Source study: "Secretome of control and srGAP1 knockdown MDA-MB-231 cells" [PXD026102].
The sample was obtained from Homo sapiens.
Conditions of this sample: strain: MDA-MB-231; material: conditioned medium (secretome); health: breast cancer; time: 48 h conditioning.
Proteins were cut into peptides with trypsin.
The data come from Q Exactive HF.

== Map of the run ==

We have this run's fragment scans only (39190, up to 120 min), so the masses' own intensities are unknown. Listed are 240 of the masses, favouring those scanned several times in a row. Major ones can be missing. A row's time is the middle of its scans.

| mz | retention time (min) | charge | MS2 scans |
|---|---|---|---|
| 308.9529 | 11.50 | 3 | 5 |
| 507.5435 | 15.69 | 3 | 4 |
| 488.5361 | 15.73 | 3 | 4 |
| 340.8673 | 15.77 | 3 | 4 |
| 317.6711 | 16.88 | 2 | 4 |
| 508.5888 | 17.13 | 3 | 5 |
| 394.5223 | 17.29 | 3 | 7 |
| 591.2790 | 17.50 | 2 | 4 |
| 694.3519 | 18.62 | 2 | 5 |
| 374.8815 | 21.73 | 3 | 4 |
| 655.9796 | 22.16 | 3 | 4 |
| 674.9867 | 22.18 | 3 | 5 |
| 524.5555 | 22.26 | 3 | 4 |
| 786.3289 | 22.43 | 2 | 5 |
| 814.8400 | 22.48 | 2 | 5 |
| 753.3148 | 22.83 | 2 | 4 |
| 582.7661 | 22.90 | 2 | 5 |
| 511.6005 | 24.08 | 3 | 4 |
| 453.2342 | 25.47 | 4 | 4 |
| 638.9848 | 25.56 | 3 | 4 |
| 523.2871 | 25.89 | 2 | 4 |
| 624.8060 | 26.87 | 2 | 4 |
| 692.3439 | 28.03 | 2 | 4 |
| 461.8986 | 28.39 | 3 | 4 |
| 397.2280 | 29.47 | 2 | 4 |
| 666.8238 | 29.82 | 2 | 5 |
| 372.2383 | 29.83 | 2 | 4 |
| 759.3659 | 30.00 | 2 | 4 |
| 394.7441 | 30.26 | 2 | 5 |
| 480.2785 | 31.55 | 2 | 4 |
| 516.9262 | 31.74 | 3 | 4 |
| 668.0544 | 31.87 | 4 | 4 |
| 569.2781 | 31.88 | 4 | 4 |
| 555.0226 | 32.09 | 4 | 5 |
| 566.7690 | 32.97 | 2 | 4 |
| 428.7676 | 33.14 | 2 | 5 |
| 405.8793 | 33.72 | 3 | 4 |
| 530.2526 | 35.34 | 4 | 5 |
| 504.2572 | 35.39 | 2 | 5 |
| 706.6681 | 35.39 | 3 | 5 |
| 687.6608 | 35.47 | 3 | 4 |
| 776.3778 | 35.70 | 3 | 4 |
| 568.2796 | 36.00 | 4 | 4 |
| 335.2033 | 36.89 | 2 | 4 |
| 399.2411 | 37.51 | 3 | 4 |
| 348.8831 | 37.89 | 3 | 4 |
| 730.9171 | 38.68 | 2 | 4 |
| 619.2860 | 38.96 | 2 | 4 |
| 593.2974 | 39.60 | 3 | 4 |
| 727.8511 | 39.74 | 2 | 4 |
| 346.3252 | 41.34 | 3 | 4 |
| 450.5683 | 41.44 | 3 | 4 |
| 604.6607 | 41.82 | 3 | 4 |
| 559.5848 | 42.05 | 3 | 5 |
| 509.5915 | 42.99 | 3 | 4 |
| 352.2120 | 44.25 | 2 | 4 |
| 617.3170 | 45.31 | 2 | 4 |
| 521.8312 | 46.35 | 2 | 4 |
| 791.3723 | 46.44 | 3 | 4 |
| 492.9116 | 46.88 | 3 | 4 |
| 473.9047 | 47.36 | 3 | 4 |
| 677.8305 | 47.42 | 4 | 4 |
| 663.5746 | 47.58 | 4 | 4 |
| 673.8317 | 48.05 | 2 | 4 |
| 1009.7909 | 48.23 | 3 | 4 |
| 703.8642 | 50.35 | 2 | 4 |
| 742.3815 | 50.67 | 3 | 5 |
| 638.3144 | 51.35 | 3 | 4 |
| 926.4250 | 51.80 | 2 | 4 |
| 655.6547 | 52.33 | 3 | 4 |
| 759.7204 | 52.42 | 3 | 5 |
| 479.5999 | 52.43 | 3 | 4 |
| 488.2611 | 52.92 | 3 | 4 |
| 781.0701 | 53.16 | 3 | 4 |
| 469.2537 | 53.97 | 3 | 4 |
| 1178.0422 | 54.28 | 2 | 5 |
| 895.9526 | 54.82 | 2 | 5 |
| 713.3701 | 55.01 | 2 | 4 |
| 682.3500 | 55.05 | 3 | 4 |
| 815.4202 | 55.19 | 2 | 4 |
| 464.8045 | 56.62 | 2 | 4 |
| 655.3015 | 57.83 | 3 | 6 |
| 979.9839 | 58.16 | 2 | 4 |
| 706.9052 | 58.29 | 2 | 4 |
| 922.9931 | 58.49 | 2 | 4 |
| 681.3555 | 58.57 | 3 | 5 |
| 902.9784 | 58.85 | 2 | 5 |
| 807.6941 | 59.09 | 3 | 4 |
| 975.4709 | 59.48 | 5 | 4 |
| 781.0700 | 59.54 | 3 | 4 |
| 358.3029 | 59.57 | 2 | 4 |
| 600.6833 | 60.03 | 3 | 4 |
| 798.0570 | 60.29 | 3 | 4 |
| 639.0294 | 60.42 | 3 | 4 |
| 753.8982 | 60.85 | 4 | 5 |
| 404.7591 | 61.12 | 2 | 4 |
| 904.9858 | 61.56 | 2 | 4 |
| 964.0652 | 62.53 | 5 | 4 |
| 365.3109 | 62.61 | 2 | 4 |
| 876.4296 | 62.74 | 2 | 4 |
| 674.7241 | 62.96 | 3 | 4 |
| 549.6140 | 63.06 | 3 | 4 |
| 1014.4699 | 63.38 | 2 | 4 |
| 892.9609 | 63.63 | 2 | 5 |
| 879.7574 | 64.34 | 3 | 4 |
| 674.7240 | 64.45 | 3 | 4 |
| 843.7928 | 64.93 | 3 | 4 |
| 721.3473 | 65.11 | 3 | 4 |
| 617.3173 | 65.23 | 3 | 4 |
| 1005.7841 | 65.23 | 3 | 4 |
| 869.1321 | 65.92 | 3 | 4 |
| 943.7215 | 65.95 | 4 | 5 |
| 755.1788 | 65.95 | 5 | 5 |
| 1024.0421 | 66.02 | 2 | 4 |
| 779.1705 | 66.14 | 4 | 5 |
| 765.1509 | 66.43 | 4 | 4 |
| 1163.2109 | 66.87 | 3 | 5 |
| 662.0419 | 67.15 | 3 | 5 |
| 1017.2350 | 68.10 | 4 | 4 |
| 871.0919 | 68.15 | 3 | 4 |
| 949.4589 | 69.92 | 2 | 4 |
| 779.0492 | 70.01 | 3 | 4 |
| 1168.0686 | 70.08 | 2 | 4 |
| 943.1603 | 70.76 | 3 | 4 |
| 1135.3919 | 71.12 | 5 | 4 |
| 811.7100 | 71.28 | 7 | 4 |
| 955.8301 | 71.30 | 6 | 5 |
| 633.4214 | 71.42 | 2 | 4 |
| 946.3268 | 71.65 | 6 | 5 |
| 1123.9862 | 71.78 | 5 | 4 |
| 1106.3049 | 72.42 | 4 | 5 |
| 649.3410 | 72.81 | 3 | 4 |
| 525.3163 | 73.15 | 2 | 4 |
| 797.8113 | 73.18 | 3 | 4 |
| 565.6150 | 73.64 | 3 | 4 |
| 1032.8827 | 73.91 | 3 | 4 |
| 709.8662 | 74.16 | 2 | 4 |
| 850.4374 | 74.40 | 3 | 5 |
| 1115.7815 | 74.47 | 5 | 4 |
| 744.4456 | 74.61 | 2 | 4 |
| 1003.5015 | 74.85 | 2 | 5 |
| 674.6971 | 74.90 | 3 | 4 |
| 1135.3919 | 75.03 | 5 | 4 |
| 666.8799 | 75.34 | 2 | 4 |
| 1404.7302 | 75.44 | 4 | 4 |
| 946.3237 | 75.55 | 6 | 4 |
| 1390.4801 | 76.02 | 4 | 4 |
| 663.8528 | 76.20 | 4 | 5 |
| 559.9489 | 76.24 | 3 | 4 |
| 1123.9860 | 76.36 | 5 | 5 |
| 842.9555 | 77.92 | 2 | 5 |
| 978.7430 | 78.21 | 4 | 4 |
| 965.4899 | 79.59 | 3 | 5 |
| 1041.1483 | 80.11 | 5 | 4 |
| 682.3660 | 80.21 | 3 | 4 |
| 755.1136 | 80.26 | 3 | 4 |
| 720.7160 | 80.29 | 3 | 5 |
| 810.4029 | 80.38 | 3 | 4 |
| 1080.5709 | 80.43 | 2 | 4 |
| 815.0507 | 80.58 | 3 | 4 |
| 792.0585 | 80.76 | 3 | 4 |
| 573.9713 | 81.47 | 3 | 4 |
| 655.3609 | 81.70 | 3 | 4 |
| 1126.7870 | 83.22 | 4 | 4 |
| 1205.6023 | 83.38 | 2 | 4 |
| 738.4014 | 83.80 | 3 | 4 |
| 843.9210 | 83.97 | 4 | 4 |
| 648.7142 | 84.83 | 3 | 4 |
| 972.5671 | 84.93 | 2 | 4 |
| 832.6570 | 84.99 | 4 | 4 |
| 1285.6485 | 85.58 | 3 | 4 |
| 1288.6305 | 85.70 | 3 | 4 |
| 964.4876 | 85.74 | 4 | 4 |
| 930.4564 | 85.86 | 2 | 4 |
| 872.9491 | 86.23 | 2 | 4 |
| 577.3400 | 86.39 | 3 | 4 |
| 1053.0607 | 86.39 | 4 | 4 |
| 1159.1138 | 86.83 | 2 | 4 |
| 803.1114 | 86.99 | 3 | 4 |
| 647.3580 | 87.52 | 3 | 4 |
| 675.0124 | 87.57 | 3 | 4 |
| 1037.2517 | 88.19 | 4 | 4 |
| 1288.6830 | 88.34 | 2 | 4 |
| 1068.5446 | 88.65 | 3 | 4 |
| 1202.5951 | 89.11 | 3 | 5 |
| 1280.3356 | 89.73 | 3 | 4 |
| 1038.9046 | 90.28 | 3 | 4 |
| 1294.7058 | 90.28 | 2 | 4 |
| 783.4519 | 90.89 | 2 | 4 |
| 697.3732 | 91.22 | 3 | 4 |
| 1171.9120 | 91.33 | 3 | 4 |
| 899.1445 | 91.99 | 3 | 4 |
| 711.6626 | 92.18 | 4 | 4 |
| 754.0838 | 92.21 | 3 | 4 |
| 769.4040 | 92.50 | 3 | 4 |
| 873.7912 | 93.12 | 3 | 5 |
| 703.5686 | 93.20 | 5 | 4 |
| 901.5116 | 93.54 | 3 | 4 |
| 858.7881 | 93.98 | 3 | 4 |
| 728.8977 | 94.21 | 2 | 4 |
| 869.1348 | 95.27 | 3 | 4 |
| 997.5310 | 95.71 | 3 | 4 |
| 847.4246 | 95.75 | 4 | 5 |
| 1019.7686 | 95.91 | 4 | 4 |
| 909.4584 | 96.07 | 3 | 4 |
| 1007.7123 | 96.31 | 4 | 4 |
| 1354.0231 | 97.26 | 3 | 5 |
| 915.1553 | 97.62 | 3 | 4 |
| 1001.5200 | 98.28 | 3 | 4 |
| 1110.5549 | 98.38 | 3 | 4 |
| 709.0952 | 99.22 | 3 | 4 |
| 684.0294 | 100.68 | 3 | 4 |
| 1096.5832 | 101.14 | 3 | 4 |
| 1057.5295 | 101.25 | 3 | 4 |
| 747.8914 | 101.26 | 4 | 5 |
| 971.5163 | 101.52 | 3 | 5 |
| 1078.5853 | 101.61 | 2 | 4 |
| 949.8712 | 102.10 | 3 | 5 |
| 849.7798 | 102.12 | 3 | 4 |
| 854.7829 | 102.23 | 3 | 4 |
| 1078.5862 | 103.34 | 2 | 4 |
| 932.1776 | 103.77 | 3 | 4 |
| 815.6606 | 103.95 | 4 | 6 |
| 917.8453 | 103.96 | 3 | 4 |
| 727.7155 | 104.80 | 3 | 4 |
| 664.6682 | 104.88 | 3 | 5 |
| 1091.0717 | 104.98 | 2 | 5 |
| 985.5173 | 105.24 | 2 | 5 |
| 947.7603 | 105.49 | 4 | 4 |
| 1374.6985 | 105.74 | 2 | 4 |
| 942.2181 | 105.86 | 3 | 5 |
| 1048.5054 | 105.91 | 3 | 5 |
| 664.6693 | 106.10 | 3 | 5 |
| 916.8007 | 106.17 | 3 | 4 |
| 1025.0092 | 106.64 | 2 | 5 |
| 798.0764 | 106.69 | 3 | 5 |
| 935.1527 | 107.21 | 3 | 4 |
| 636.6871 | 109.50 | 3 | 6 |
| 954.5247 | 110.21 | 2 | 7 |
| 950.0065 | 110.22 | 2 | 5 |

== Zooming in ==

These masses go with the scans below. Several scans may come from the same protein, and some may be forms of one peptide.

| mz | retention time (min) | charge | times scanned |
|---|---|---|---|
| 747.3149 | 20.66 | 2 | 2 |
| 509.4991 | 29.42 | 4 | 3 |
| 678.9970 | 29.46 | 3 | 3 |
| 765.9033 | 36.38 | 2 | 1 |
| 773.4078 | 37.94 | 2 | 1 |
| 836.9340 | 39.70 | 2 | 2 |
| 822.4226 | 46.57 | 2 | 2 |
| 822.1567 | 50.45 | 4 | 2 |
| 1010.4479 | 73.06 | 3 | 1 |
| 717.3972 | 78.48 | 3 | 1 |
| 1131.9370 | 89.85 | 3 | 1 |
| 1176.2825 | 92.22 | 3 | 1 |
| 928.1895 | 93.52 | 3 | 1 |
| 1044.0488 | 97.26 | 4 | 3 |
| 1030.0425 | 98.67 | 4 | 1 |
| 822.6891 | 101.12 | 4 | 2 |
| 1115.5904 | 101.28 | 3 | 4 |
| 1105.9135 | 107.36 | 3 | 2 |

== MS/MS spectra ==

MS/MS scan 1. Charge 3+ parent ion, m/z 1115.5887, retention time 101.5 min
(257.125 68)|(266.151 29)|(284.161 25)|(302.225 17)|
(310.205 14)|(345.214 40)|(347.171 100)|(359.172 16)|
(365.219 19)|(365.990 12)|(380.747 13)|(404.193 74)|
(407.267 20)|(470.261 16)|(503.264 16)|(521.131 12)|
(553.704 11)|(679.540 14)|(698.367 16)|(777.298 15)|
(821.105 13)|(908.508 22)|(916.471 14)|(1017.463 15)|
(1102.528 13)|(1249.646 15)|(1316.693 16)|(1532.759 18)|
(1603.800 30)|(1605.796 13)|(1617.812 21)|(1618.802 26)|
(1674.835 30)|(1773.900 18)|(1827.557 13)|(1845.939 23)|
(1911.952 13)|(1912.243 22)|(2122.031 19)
Peptide call: (cam)-AQFVPLPVSVSVEFAVAATDC(cam)IAKEVVDPTK
Conf.: 0.20
Alternative assignments: AQFVPLPVSVSVEFAVAATDC(cam)IAK(cam)EVVDPTK (0.05); AQFVPLPVSVSVEFAVAATDC(cam)IAKE(cam)VVDPTK (0.05); AQFVPLPVSVSVEFAVAATDC(cam)IAKEVVD(cam)PTK (0.05)
These differ only in where the modification sits.
Assignments (top candidate): 257.125 (b(2)) | 266.151 (int(PVS-18)) | 284.161 (int(PVS)) | 345.214 (y(3)) | 404.193 (b(3)) | 407.267 (int(VPLP)) | 470.261 (int(PVSVS)) | 503.264 (b(4)) | 1316.693 (y(25)^2) | 1617.812 (y(15)) | 1618.802 (y(15)+i)

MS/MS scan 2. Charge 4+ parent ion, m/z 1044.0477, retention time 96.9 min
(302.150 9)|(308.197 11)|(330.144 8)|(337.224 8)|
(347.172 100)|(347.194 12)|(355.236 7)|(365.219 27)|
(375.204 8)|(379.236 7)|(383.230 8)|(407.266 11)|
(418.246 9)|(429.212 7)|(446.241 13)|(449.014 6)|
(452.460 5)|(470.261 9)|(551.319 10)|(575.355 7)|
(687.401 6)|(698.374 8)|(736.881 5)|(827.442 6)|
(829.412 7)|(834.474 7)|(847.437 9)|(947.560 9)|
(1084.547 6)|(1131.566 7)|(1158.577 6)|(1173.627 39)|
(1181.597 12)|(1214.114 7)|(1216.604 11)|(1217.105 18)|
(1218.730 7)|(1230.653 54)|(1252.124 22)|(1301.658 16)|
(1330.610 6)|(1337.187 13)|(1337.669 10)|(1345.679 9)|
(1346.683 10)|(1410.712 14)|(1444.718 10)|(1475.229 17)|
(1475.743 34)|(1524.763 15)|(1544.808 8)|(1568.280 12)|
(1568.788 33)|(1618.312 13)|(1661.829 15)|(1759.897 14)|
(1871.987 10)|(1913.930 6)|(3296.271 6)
Peptide call: AQFVPLPVSVSVEFAVAATDC(cam)IAKEVVD(cam)PTKC(cam)NLLAEK
Conf.: 0.20
Alternative assignments: AQFVPLPVSVSVEFAVAATDC(cam)IAKEVVDPTK(cam)C(cam)NLLAEK (0.15)
These differ only in where the modification sits.
Assignments (top candidate): 308.197 (int(PLP)) | 330.144 (b(3)-17) | 347.172 (b(3)) | 347.194 (y(3)) | 375.204 (int(QFV)) | 383.230 (int(PVSV)) | 407.266 (int(VPLP)) | 418.246 (a(4)) | 429.212 (b(4)-17) | 446.241 (b(4)) | 470.261 (int(PVSVS)) | 687.401 (y(6)) | 829.412 (y(7)-18) | 834.474 (b(8)-18) | 847.437 (y(7)) | 1173.627 (y(10)) | 1216.604 (y(21)^2) | 1217.105 (y(21)^2+i) | 1252.124 (y(22)^2) | 1301.658 (y(23)^2) | 1337.187 (y(24)^2) | 1345.679 (y(11)) | 1346.683 (y(11)+i) | 1410.712 (y(25)^2) | 1444.718 (y(12)) | 1475.229 (y(26)^2) | 1475.743 (y(26)^2+i) | 1524.763 (y(27)^2) | 1568.280 (y(28)^2) | 1568.788 (y(28)^2+i) | 1871.987 (y(16))

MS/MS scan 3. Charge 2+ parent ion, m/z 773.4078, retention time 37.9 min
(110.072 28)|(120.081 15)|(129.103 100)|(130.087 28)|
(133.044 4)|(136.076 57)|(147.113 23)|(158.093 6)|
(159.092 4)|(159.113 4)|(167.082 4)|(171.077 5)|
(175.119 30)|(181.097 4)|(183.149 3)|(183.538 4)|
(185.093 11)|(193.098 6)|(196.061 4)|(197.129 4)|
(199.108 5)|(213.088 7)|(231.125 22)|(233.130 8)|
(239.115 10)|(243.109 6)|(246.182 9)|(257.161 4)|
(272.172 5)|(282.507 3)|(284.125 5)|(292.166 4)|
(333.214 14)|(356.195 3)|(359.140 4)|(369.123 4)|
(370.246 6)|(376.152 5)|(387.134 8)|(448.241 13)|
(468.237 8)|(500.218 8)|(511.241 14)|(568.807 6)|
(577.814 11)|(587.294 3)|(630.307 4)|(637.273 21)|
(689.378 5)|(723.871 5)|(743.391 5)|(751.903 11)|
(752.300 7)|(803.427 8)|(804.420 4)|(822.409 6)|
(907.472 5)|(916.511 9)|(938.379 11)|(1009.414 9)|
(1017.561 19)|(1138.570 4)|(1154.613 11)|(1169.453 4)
Peptide call: (carb)-GYKHTLNQIDSVK
Conf.: 0.80
Assignments: 110.072 (imm H) | 129.103 (y(1)-18) | 130.087 (y(1)-17) | 136.076 (imm Y) | 147.113 (y(1)) | 246.182 (y(2)) | 333.214 (y(3)) | 356.195 (int(LNQ)) | 448.241 (y(4)) | 511.241 (b(4)-18) | 568.807 (y(10)-18^2) | 577.814 (y(10)^2) | 630.307 (b(5)) | 689.378 (y(6)) | 743.391 (b(6)) | 803.427 (y(7)) | 916.511 (y(8)) | 1017.561 (y(9)) | 1154.613 (y(10))

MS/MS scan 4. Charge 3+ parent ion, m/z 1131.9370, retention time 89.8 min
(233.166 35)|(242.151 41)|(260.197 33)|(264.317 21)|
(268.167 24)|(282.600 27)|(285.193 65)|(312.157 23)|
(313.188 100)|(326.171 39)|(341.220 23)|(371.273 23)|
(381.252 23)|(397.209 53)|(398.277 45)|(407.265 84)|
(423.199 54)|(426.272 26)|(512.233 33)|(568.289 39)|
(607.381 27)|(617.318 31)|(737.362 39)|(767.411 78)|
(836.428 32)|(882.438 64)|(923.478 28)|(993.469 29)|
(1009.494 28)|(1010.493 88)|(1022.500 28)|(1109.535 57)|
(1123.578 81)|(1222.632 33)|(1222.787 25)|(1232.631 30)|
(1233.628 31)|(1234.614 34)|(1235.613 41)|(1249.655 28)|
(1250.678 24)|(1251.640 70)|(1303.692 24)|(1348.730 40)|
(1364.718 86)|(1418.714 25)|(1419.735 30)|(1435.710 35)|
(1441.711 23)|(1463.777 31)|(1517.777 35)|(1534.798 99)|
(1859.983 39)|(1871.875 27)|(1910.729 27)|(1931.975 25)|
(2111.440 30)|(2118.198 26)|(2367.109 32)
Peptide call: GAALLSWVNSLHVADPVEAVLQLQDC(cam)SIFIK
Conf.: 0.98
Assignments: 242.151 (int(LQ)) | 260.197 (y(2)) | 285.193 (a(4)) | 312.157 (int(DPV)) | 313.188 (b(4)) | 326.171 (int(PVE)) | 341.220 (int(VLQ)) | 397.209 (int(PVEA)) | 398.277 (a(5)) | 407.265 (y(3)) | 423.199 (int(HVAD)) | 426.272 (b(5)) | 607.381 (y(5)) | 617.318 (y(10)-18^2) | 767.411 (y(6)) | 882.438 (y(7)) | 993.469 (y(8)-17) | 1010.493 (y(8)) | 1123.578 (y(9)) | 1232.631 (b(12)-17) | 1233.628 (y(10)-18) | 1234.614 (y(10)-17) | 1235.613 (y(10)-17+i) | 1249.655 (b(12)) | 1251.640 (y(10)) | 1348.730 (b(13)) | 1364.718 (y(11)) | 1463.777 (y(12)) | 1517.777 (b(15)-17) | 1534.798 (b(15)) | 1859.983 (b(18))

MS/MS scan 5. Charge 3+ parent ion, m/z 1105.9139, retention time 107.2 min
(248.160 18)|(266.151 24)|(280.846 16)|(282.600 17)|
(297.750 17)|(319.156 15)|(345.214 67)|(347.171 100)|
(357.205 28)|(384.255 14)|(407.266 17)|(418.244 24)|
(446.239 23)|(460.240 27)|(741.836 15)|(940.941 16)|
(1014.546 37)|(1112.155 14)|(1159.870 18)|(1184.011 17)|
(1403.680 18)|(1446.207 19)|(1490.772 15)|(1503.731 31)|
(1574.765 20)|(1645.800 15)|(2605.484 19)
Peptide call: AQFVPLPVSVSVEFAVAATDC(cam)IAK(fo)EVVDPTK
Conf.: 0.35
Assignments: 248.160 (y(2)) | 345.214 (y(3)) | 347.171 (b(3)) | 407.266 (int(VPLP)) | 418.244 (a(4)) | 446.239 (b(4)) | 460.240 (y(4)) | 1014.546 (y(9)) | 1503.731 (y(13)) | 1574.765 (y(14)) | 1645.800 (y(15))

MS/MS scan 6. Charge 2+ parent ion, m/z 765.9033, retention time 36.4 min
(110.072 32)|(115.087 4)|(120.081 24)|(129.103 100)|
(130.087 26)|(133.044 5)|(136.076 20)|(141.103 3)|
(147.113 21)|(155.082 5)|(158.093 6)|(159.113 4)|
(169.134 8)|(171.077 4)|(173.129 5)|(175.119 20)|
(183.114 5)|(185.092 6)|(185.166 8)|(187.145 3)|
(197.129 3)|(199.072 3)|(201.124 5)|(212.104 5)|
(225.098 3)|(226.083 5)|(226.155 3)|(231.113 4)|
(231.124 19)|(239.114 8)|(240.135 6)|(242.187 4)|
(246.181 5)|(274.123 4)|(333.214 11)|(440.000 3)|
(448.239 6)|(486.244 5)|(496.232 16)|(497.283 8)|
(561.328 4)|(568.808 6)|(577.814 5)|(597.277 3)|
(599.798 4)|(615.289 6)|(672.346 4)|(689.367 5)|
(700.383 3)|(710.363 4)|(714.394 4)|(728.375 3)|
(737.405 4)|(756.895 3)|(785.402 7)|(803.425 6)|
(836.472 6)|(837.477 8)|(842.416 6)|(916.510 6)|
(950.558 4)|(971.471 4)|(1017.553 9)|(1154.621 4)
Peptide call: (fo)-GYKHTLNQIDSVK
Conf.: 0.85
Assignments: 110.072 (imm H) | 129.103 (y(1)-18) | 130.087 (y(1)-17) | 136.076 (imm Y) | 147.113 (y(1)) | 239.114 (int(HT)) | 246.181 (y(2)) | 333.214 (y(3)) | 448.239 (y(4)) | 496.232 (b(4)-18) | 561.328 (y(5)) | 568.808 (y(10)-18^2) | 577.814 (y(10)^2) | 597.277 (b(5)-18) | 599.798 (b(10)^2) | 615.289 (b(5)) | 700.383 (a(6)) | 710.363 (b(6)-18) | 714.394 (y(12)-18^2) | 728.375 (b(6)) | 756.895 (precursor-18^2) | 803.425 (y(7)) | 842.416 (b(7)) | 916.510 (y(8)) | 1017.553 (y(9)) | 1154.621 (y(10))

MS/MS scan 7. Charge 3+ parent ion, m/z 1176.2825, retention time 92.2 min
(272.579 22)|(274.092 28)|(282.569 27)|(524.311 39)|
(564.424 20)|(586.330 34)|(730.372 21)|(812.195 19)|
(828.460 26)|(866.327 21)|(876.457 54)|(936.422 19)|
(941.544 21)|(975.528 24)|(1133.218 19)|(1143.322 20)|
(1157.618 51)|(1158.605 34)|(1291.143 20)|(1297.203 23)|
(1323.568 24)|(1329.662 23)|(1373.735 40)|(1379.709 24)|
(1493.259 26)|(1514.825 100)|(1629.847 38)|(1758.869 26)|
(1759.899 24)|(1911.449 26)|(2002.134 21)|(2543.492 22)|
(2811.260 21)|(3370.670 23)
Peptide call: LDITVLDVNDNAPIFKEDPFISEILENLSPR
Conf.: 0.90
Assignments: 524.311 (b(5)-18) | 586.330 (y(5)) | 730.372 (int(PIFKED)) | 828.460 (y(7)) | 876.457 (b(16)-17^2) | 941.544 (y(8)) | 1157.618 (y(10)) | 1329.662 (y(23)^2) | 1493.259 (y(26)^2) | 1514.825 (y(13)) | 1629.847 (y(14)) | 1758.869 (y(15))

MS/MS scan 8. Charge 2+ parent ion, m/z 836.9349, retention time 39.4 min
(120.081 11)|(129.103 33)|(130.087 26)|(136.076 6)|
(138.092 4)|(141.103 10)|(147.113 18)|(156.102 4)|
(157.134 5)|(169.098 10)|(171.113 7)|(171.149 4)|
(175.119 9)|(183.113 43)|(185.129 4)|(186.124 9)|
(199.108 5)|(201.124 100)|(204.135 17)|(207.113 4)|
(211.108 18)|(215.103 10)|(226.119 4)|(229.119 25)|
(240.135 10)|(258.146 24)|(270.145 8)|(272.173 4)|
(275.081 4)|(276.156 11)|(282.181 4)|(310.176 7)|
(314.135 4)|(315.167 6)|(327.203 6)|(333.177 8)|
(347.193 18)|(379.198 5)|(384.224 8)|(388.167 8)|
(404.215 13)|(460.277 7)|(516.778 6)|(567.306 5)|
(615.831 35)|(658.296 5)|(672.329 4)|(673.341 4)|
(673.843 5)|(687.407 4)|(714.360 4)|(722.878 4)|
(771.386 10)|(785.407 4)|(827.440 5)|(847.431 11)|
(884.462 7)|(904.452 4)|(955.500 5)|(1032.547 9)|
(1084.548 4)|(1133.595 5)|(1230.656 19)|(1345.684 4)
Peptide call: EVVDPTK(cam)C(cam)NLLAEK
Conf.: 0.90
Assignments: 129.103 (y(1)-18) | 130.087 (y(1)-17) | 147.113 (y(1)) | 157.134 (int(LA-28)) | 171.113 (int(PT-28)) | 185.129 (int(LA)) | 199.108 (int(PT)) | 201.124 (a(2)) | 211.108 (b(2)-18) | 215.103 (int(VD)) | 229.119 (b(2)) | 258.146 (y(2)-18) | 275.081 (int(C(cam)N)) | 276.156 (y(2)) | 310.176 (b(3)-18) | 314.135 (int(DPT)) | 347.193 (y(3)) | 384.224 (int(PTK(cam))) | 388.167 (int(C(cam)NL)) | 460.277 (y(4)) | 516.778 (y(8)^2) | 567.306 (y(9)^2) | 615.831 (y(10)^2) | 658.296 (int(PTK(cam)C(cam)N)) | 673.341 (y(11)^2) | 673.843 (y(11)^2+i) | 687.407 (y(6)) | 714.360 (y(12)-17^2) | 722.878 (y(12)^2) | 771.386 (int(PTK(cam)C(cam)NL)) | 847.431 (y(7)) | 1032.547 (y(8)) | 1133.595 (y(9)) | 1230.656 (y(10)) | 1345.684 (y(11))

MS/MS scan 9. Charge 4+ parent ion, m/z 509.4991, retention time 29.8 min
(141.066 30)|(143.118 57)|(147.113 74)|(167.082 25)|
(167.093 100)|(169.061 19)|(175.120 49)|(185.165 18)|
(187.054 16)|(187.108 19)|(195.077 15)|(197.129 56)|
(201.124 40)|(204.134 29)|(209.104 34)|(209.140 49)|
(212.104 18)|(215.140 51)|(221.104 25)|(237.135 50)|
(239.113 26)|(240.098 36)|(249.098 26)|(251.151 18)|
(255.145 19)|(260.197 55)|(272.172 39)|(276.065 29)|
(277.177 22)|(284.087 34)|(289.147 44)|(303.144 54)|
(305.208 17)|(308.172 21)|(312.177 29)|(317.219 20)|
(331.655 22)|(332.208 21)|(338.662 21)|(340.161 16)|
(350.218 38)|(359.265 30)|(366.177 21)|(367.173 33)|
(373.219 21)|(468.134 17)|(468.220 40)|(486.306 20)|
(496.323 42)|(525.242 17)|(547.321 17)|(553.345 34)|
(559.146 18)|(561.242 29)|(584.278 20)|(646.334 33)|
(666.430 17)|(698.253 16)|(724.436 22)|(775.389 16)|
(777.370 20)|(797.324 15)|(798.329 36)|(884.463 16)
Peptide call: QQTQH(cam)AVEGDC(cam)DIHVLK
Conf.: 0.50
Alternative assignments: QQTQHAVEGD(cam)C(cam)DIHVLK (0.10); QQTQHAVE(cam)GDC(cam)DIHVLK (0.10)
These differ only in where the modification sits.
Assignments (top candidate): 147.113 (y(1)) | 239.113 (b(2)-18) | 240.098 (b(2)-17) | 260.197 (y(2)) | 305.208 (y(5)^2) | 331.655 (b(5)-18^2) | 340.161 (b(3)-18) | 350.218 (int(IHV)) | 359.265 (y(3)) | 366.177 (int(DIH)) | 367.173 (b(6)-18^2) | 468.220 (b(4)-18) | 496.323 (y(4)) | 584.278 (y(10)-18^2) | 724.436 (y(6)) | 884.463 (y(7))

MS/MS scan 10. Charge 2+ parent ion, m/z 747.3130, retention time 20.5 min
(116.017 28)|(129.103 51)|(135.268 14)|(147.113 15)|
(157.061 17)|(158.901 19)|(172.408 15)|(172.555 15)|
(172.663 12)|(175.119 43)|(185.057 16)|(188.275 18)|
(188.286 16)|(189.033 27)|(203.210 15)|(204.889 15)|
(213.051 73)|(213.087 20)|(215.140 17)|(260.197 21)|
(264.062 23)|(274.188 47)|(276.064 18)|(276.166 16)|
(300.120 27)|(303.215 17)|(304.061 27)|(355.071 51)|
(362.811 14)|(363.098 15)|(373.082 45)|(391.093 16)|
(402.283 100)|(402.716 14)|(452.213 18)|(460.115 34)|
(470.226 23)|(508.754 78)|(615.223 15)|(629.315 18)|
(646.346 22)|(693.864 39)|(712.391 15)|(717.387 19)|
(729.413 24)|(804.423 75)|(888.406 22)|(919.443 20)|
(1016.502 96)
Peptide call: (fo)-C(cam)DSSPDSAEDVRK
Conf.: 0.90
Assignments: 129.103 (y(1)-18) | 147.113 (y(1)) | 189.033 (b(1)) | 213.087 (int(PD)) | 276.064 (a(2)) | 300.120 (int(SPD)) | 303.215 (y(2)) | 304.061 (b(2)) | 363.098 (a(3)) | 373.082 (b(3)-18) | 391.093 (b(3)) | 402.283 (y(3)) | 402.716 (y(7)^2) | 460.115 (b(4)-18) | 508.754 (y(9)^2) | 615.223 (int(PDSAED)) | 646.346 (y(5)) | 717.387 (y(6)) | 804.423 (y(7)) | 919.443 (y(8)) | 1016.502 (y(9))

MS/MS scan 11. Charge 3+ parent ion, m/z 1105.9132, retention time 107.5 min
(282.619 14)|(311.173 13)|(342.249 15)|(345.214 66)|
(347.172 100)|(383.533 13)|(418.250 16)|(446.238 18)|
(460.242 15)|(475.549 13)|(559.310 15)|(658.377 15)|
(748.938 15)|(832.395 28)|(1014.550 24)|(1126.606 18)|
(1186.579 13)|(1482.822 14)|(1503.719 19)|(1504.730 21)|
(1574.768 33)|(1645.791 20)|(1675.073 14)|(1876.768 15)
Peptide call: AQFVPLPVSVSVEFAVAATDC(cam)IAK(fo)EVVDPTK
Conf.: 0.40
Assignments: 345.214 (y(3)) | 347.172 (b(3)) | 446.238 (b(4)) | 460.242 (y(4)) | 559.310 (y(5)) | 658.377 (y(6)) | 1014.550 (y(9)) | 1482.822 (b(14)-18) | 1503.719 (y(13)) | 1504.730 (y(13)+i) | 1574.768 (y(14)) | 1645.791 (y(15))

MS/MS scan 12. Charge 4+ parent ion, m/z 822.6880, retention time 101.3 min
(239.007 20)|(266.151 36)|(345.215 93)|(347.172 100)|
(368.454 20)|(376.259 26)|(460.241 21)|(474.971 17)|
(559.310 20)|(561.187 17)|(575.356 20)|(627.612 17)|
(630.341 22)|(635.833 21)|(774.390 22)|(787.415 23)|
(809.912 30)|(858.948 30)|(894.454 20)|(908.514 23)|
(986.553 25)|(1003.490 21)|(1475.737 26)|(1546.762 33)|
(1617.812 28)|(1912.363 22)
Peptide call: AQFVPLPVSVSVEFAVAATDC(cam)IAKEVVDPTK
Conf.: 0.90
Assignments: 345.215 (y(3)) | 347.172 (b(3)) | 460.241 (y(4)) | 559.310 (y(5)) | 630.341 (y(11)^2) | 787.415 (y(7)) | 858.948 (y(16)^2) | 894.454 (y(17)^2) | 986.553 (y(9)) | 1475.737 (y(13)) | 1546.762 (y(14)) | 1617.812 (y(15))

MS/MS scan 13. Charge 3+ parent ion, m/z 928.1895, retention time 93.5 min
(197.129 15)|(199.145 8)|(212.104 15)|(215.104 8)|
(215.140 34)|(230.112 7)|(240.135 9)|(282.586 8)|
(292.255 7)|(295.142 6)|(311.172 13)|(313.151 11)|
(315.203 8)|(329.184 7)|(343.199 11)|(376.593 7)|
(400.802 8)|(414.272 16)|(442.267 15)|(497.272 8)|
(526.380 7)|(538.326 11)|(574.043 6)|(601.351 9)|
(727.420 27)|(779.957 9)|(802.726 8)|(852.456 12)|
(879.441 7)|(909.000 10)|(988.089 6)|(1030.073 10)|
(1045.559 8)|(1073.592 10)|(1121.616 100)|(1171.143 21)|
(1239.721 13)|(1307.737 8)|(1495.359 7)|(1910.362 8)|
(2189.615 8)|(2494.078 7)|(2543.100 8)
Peptide call: VASALVPSQLIYNLIVSATDLGPERR
Conf.: 0.60
Assignments: 212.104 (int(ASA-18)) | 230.112 (int(ASA)) | 240.135 (b(3)-18) | 295.142 (int(PSQ-18)) | 311.172 (b(4)-18) | 313.151 (int(PSQ)) | 329.184 (b(4)) | 343.199 (int(ASAL)) | 414.272 (a(5)) | 442.267 (b(5)) | 727.420 (y(6)) | 852.456 (y(15)^2) | 909.000 (y(16)^2) | 1121.616 (y(20)^2) | 1171.143 (y(21)^2)

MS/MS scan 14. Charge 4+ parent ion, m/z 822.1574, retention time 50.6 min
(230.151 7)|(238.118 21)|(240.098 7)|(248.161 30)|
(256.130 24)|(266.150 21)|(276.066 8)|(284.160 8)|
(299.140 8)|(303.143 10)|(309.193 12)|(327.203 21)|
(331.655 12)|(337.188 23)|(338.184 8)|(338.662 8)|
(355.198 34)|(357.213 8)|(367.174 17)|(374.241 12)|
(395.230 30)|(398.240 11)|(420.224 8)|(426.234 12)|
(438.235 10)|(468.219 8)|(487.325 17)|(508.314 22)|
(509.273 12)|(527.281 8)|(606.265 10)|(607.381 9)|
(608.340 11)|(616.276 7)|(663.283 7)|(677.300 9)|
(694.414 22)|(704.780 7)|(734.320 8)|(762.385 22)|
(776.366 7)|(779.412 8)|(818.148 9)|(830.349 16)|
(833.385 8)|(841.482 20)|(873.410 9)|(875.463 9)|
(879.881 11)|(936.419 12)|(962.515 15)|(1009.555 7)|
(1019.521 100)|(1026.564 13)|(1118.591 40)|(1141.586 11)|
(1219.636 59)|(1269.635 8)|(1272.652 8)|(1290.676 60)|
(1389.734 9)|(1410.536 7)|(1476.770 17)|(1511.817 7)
Peptide call: no confident match

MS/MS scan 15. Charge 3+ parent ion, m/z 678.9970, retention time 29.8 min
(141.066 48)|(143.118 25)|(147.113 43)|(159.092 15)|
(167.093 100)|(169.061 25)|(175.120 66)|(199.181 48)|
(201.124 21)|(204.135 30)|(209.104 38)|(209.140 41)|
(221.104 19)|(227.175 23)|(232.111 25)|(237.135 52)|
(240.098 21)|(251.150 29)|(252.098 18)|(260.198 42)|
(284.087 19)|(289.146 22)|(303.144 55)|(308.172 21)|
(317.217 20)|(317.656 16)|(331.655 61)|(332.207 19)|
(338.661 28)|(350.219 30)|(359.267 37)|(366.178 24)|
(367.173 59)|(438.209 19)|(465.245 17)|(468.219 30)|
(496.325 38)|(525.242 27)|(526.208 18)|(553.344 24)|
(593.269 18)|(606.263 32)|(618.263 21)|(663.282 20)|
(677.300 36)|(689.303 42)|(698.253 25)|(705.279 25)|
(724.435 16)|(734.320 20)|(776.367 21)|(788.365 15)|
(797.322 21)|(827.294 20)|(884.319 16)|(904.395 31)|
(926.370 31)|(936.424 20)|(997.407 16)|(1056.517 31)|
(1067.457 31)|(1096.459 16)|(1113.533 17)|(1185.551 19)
Peptide call: QQTQHAVEGD(cam)C(cam)DIHVLK
Conf.: 0.20
Alternative assignments: QQTQH(cam)AVEGDC(cam)DIHVLK (0.05)
These differ only in where the modification sits.
Assignments (top candidate): 147.113 (y(1)) | 240.098 (b(2)-17) | 260.198 (y(2)) | 303.144 (b(5)-18^2) | 308.172 (int(HAV)) | 338.661 (b(6)-18^2) | 350.219 (int(IHV)) | 359.267 (y(3)) | 366.178 (int(DIH)) | 367.173 (int(TQH)) | 438.209 (int(TQHA)) | 465.245 (int(DIHV)) | 468.219 (b(4)-18) | 496.325 (y(4)) | 526.208 (int(C(cam)DIH)) | 606.263 (b(5)-17) | 677.300 (b(6)-17) | 705.279 (b(12)-17^2) | 724.435 (y(6)) | 776.367 (b(7)-17) | 936.424 (b(16)-17^2) | 1056.517 (y(8)) | 1113.533 (y(9))

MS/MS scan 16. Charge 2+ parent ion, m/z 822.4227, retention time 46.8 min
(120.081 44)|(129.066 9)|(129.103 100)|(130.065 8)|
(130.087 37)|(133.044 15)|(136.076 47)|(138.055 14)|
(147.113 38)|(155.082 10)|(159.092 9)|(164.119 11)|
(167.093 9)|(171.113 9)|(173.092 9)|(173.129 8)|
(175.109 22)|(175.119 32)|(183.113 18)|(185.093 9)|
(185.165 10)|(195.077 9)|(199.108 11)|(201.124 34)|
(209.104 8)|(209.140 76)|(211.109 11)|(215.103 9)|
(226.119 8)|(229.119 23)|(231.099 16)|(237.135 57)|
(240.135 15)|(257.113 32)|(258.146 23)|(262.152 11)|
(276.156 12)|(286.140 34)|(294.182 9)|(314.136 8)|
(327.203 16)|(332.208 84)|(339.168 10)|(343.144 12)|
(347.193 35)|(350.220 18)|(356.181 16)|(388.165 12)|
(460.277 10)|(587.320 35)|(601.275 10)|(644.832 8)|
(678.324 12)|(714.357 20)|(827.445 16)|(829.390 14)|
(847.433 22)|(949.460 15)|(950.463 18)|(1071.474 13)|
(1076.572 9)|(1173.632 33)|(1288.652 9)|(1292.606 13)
Compared with scan 8, the neutral mass is about 29.02 Da lighter. Shared peaks include that scan's y(1), y(2), y(3), y(4) and y(7).
Peptide call: (fo)-EVVDPTKC(cam)NLLAEK
Conf.: 0.70
Assignments: 129.103 (y(1)-18) | 130.087 (y(1)-17) | 133.044 (imm C(cam)) | 147.113 (y(1)) | 229.119 (a(2)) | 257.113 (b(2)) | 258.146 (y(2)-18) | 276.156 (y(2)) | 314.136 (int(DPT)) | 327.203 (int(PTK)) | 347.193 (y(3)) | 356.181 (b(3)) | 388.165 (int(C(cam)NL)) | 460.277 (y(4)) | 587.320 (y(10)^2) | 601.275 (int(PTKC(cam)N)) | 644.832 (y(11)^2) | 714.357 (int(PTKC(cam)NL)) | 847.433 (y(7)) | 1071.474 (b(9)) | 1076.572 (y(9)) | 1173.632 (y(10)) | 1288.652 (y(11))

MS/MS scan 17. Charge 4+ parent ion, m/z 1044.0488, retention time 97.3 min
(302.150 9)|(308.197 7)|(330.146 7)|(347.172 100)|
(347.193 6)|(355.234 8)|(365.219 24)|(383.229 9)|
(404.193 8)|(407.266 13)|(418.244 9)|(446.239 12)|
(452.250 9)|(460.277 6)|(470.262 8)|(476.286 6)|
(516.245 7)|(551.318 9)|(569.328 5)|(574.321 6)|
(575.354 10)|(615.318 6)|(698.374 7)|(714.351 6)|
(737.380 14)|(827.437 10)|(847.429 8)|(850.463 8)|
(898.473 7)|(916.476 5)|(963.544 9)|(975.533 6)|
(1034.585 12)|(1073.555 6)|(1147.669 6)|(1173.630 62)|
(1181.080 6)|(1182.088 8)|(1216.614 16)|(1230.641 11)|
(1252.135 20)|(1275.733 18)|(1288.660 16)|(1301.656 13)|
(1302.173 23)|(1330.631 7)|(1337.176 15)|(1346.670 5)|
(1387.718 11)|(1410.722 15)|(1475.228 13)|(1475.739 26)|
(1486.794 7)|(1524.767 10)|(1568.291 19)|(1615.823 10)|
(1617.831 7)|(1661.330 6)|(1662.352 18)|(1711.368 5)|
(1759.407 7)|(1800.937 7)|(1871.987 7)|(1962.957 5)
Relative to scan 12, the neutral mass is about 885.44 Da heavier. The peaks in common include scan 12's b(3). Moved by the same mass, divided by the ion's charge: scan 12's y(9) to 1871.987 (y(16) here), y(16)^2 to 1301.656 (y(23)^2 here), y(17)^2 to 1337.176 (y(24)^2 here).
Peptide call: AQFVPLPVSVSVEFAVAATDC(cam)IAK(cam)EVVDPTKC(cam)NLLAEK
Conf.: 0.55
Alternative assignments: AQFVPLPVSVSVEFAVAATDC(cam)IAKE(cam)VVDPTKC(cam)NLLAEK (0.10)
These differ only in where the modification sits.
Assignments (top candidate): 308.197 (int(PLP)) | 330.146 (b(3)-17) | 347.172 (b(3)) | 347.193 (y(3)) | 383.229 (int(PVSV)) | 407.266 (int(VPLP)) | 418.244 (a(4)) | 446.239 (b(4)) | 460.277 (y(4)) | 470.262 (int(PVSVS)) | 569.328 (int(PVSVSV)) | 847.429 (y(7)) | 975.533 (y(8)) | 1173.630 (y(10)) | 1181.080 (y(20)^2) | 1216.614 (y(21)^2) | 1252.135 (y(22)^2) | 1288.660 (y(11)) | 1301.656 (y(23)^2) | 1337.176 (y(24)^2) | 1387.718 (y(12)) | 1410.722 (y(25)^2) | 1475.228 (y(26)^2) | 1475.739 (y(26)^2+i) | 1486.794 (y(13)) | 1524.767 (y(27)^2) | 1568.291 (y(28)^2) | 1615.823 (y(14)) | 1617.831 (y(29)^2) | 1661.330 (y(30)^2) | 1759.407 (y(32)^2) | 1800.937 (y(15)) | 1871.987 (y(16))

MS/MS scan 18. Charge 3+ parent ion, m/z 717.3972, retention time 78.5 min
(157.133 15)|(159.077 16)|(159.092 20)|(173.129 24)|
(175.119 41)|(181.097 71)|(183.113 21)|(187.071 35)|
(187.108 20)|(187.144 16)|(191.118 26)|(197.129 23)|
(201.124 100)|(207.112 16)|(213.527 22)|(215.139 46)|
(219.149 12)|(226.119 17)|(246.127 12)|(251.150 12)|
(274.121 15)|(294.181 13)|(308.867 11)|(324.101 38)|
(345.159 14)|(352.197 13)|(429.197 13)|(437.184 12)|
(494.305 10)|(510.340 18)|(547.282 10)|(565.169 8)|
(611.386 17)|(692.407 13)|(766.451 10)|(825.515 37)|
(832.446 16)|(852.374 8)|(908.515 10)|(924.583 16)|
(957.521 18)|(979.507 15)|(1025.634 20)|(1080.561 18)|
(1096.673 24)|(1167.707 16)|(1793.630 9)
Peptide call: YC(cam)LAFASGLAATVTITHLLK
Conf.: 0.99
Assignments: 187.144 (y(3)^2) | 324.101 (b(2)) | 345.159 (int(C(cam)LA)) | 352.197 (int(ITH)) | 437.184 (b(3)) | 510.340 (y(4)) | 611.386 (y(5)) | 825.515 (y(7)) | 852.374 (b(8)-18) | 924.583 (y(8)) | 1025.634 (y(9)) | 1096.673 (y(10)) | 1167.707 (y(11))

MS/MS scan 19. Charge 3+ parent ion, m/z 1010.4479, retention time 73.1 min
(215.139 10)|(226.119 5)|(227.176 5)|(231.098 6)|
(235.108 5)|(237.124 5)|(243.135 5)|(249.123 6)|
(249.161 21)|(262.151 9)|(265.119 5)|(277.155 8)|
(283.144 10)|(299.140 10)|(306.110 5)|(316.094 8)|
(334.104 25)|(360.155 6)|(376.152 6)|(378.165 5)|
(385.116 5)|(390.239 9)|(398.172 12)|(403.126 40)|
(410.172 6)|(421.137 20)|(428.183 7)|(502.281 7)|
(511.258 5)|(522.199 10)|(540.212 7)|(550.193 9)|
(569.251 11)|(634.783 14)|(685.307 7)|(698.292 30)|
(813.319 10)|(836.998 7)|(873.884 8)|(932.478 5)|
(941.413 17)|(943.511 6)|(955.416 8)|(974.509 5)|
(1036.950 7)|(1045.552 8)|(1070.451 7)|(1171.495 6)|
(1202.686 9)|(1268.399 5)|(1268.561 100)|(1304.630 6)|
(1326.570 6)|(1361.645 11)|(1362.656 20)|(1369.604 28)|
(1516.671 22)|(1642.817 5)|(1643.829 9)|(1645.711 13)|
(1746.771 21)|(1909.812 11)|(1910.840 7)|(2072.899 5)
Peptide call: DW(diox)SFYLLYYTEFTPTEKDEYAC(cam)R
Conf.: 0.90
Assignments: 227.176 (int(LL)) | 231.098 (int(TE)) | 235.108 (int(SF)) | 237.124 (int(YT-28)) | 249.123 (int(FT)) | 249.161 (int(YL-28)) | 265.119 (int(YT)) | 277.155 (int(YL)) | 306.110 (a(2)) | 316.094 (b(2)-18) | 334.104 (b(2)) | 360.155 (int(TEF-18)) | 378.165 (int(TEF)) | 390.239 (int(YLL)) | 398.172 (int(SFY)) | 403.126 (b(3)-18) | 410.172 (int(YYT-18)) | 421.137 (b(3)) | 428.183 (int(YYT)) | 511.258 (int(SFYL)) | 550.193 (b(4)-18) | 569.251 (y(4)) | 634.783 (y(10)^2) | 685.307 (y(11)^2) | 698.292 (y(5)) | 813.319 (y(6)) | 873.884 (y(14)^2) | 941.413 (y(7)) | 955.416 (y(15)^2) | 1036.950 (y(16)^2) | 1070.451 (y(8)) | 1171.495 (y(9)) | 1268.561 (y(10)) | 1369.604 (y(11)) | 1516.671 (y(12)) | 1645.711 (y(13)) | 1746.771 (y(14)) | 1909.812 (y(15)) | 2072.899 (y(16))

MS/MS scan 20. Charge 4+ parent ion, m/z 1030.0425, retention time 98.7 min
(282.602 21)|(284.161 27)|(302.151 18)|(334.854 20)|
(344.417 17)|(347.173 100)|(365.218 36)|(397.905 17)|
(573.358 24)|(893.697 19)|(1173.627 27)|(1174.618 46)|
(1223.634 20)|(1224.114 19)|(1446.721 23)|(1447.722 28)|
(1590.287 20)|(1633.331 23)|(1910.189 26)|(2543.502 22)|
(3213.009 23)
Peptide call: AQFVPLPVSVSVEFAVAATDC(cam)IAKEVVDPTKC(cam)N(deam)LLAEK
Conf.: 0.55
Assignments: 284.161 (int(PVS)) | 347.173 (b(3)) | 573.358 (y(5)) | 1174.618 (y(10)) | 1224.114 (y(22)^2) | 1633.331 (y(30)^2)

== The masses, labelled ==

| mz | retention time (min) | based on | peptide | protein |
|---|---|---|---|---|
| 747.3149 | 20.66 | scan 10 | (fo)-C(cam)DSSPDSAEDVRK | AHSG of Bos taurus, a contaminant |
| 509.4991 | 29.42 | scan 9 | QQTQH(cam)AVEGDC(cam)DIHVLK (uncertain) | AHSG of Bos taurus, a contaminant, if the peptide is right |
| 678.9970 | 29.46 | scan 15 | QQTQHAVEGD(cam)C(cam)DIHVLK (only a guess) | AHSG of Bos taurus, a contaminant, if the peptide is right |
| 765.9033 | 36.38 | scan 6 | (fo)-GYKHTLNQIDSVK | AHSG of Bos taurus, a contaminant |
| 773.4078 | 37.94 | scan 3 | (carb)-GYKHTLNQIDSVK (uncertain) | AHSG of Bos taurus, a contaminant, if the peptide is right |
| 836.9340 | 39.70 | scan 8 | EVVDPTK(cam)C(cam)NLLAEK | AHSG of Bos taurus, a contaminant |
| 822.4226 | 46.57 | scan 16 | (fo)-EVVDPTKC(cam)NLLAEK (uncertain) | AHSG of Bos taurus, a contaminant, if the peptide is right |
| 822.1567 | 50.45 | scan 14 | unknown | - |
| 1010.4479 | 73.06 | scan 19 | DW(diox)SFYLLYYTEFTPTEKDEYAC(cam)R | B2M |
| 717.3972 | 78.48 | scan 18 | YC(cam)LAFASGLAATVTITHLLK | CTH |
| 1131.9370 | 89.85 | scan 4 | GAALLSWVNSLHVADPVEAVLQLQDC(cam)SIFIK | NUMA1 |
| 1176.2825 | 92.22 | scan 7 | LDITVLDVNDNAPIFKEDPFISEILENLSPR | FAT4 |
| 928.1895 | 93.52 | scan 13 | VASALVPSQLIYNLIVSATDLGPERR (uncertain) | FAT4, if the peptide is right |
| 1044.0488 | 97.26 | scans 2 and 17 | AQFVPLPVSVSVEFAVAATDC(cam)IAK(cam)EVVDPTKC(cam)NLLAEK (uncertain) | AHSG of Bos taurus, a contaminant, if the peptide is right |
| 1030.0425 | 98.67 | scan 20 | AQFVPLPVSVSVEFAVAATDC(cam)IAKEVVDPTKC(cam)N(deam)LLAEK (uncertain) | AHSG of Bos taurus, a contaminant, if the peptide is right |
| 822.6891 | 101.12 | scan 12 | AQFVPLPVSVSVEFAVAATDC(cam)IAKEVVDPTK | AHSG of Bos taurus, a contaminant |
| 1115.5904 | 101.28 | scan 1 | (cam)-AQFVPLPVSVSVEFAVAATDC(cam)IAKEVVDPTK (only a guess) | AHSG of Bos taurus, a contaminant, if the peptide is right |
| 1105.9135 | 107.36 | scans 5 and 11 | AQFVPLPVSVSVEFAVAATDC(cam)IAK(fo)EVVDPTK (only a guess) | AHSG of Bos taurus, a contaminant, if the peptide is right |

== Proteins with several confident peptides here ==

- Scans 6, 8, 10 and 12: 4 peptides of Alpha-2-HS-glycoprotein (AHSG, P12763, Bos taurus), a common contaminant. These scans cover residues 55-67, 132-144 and 188-225 of its 359 residues. Scans 1, 2, 3, 5, 9, 11, 15, 16, 17 and 20 may belong here too.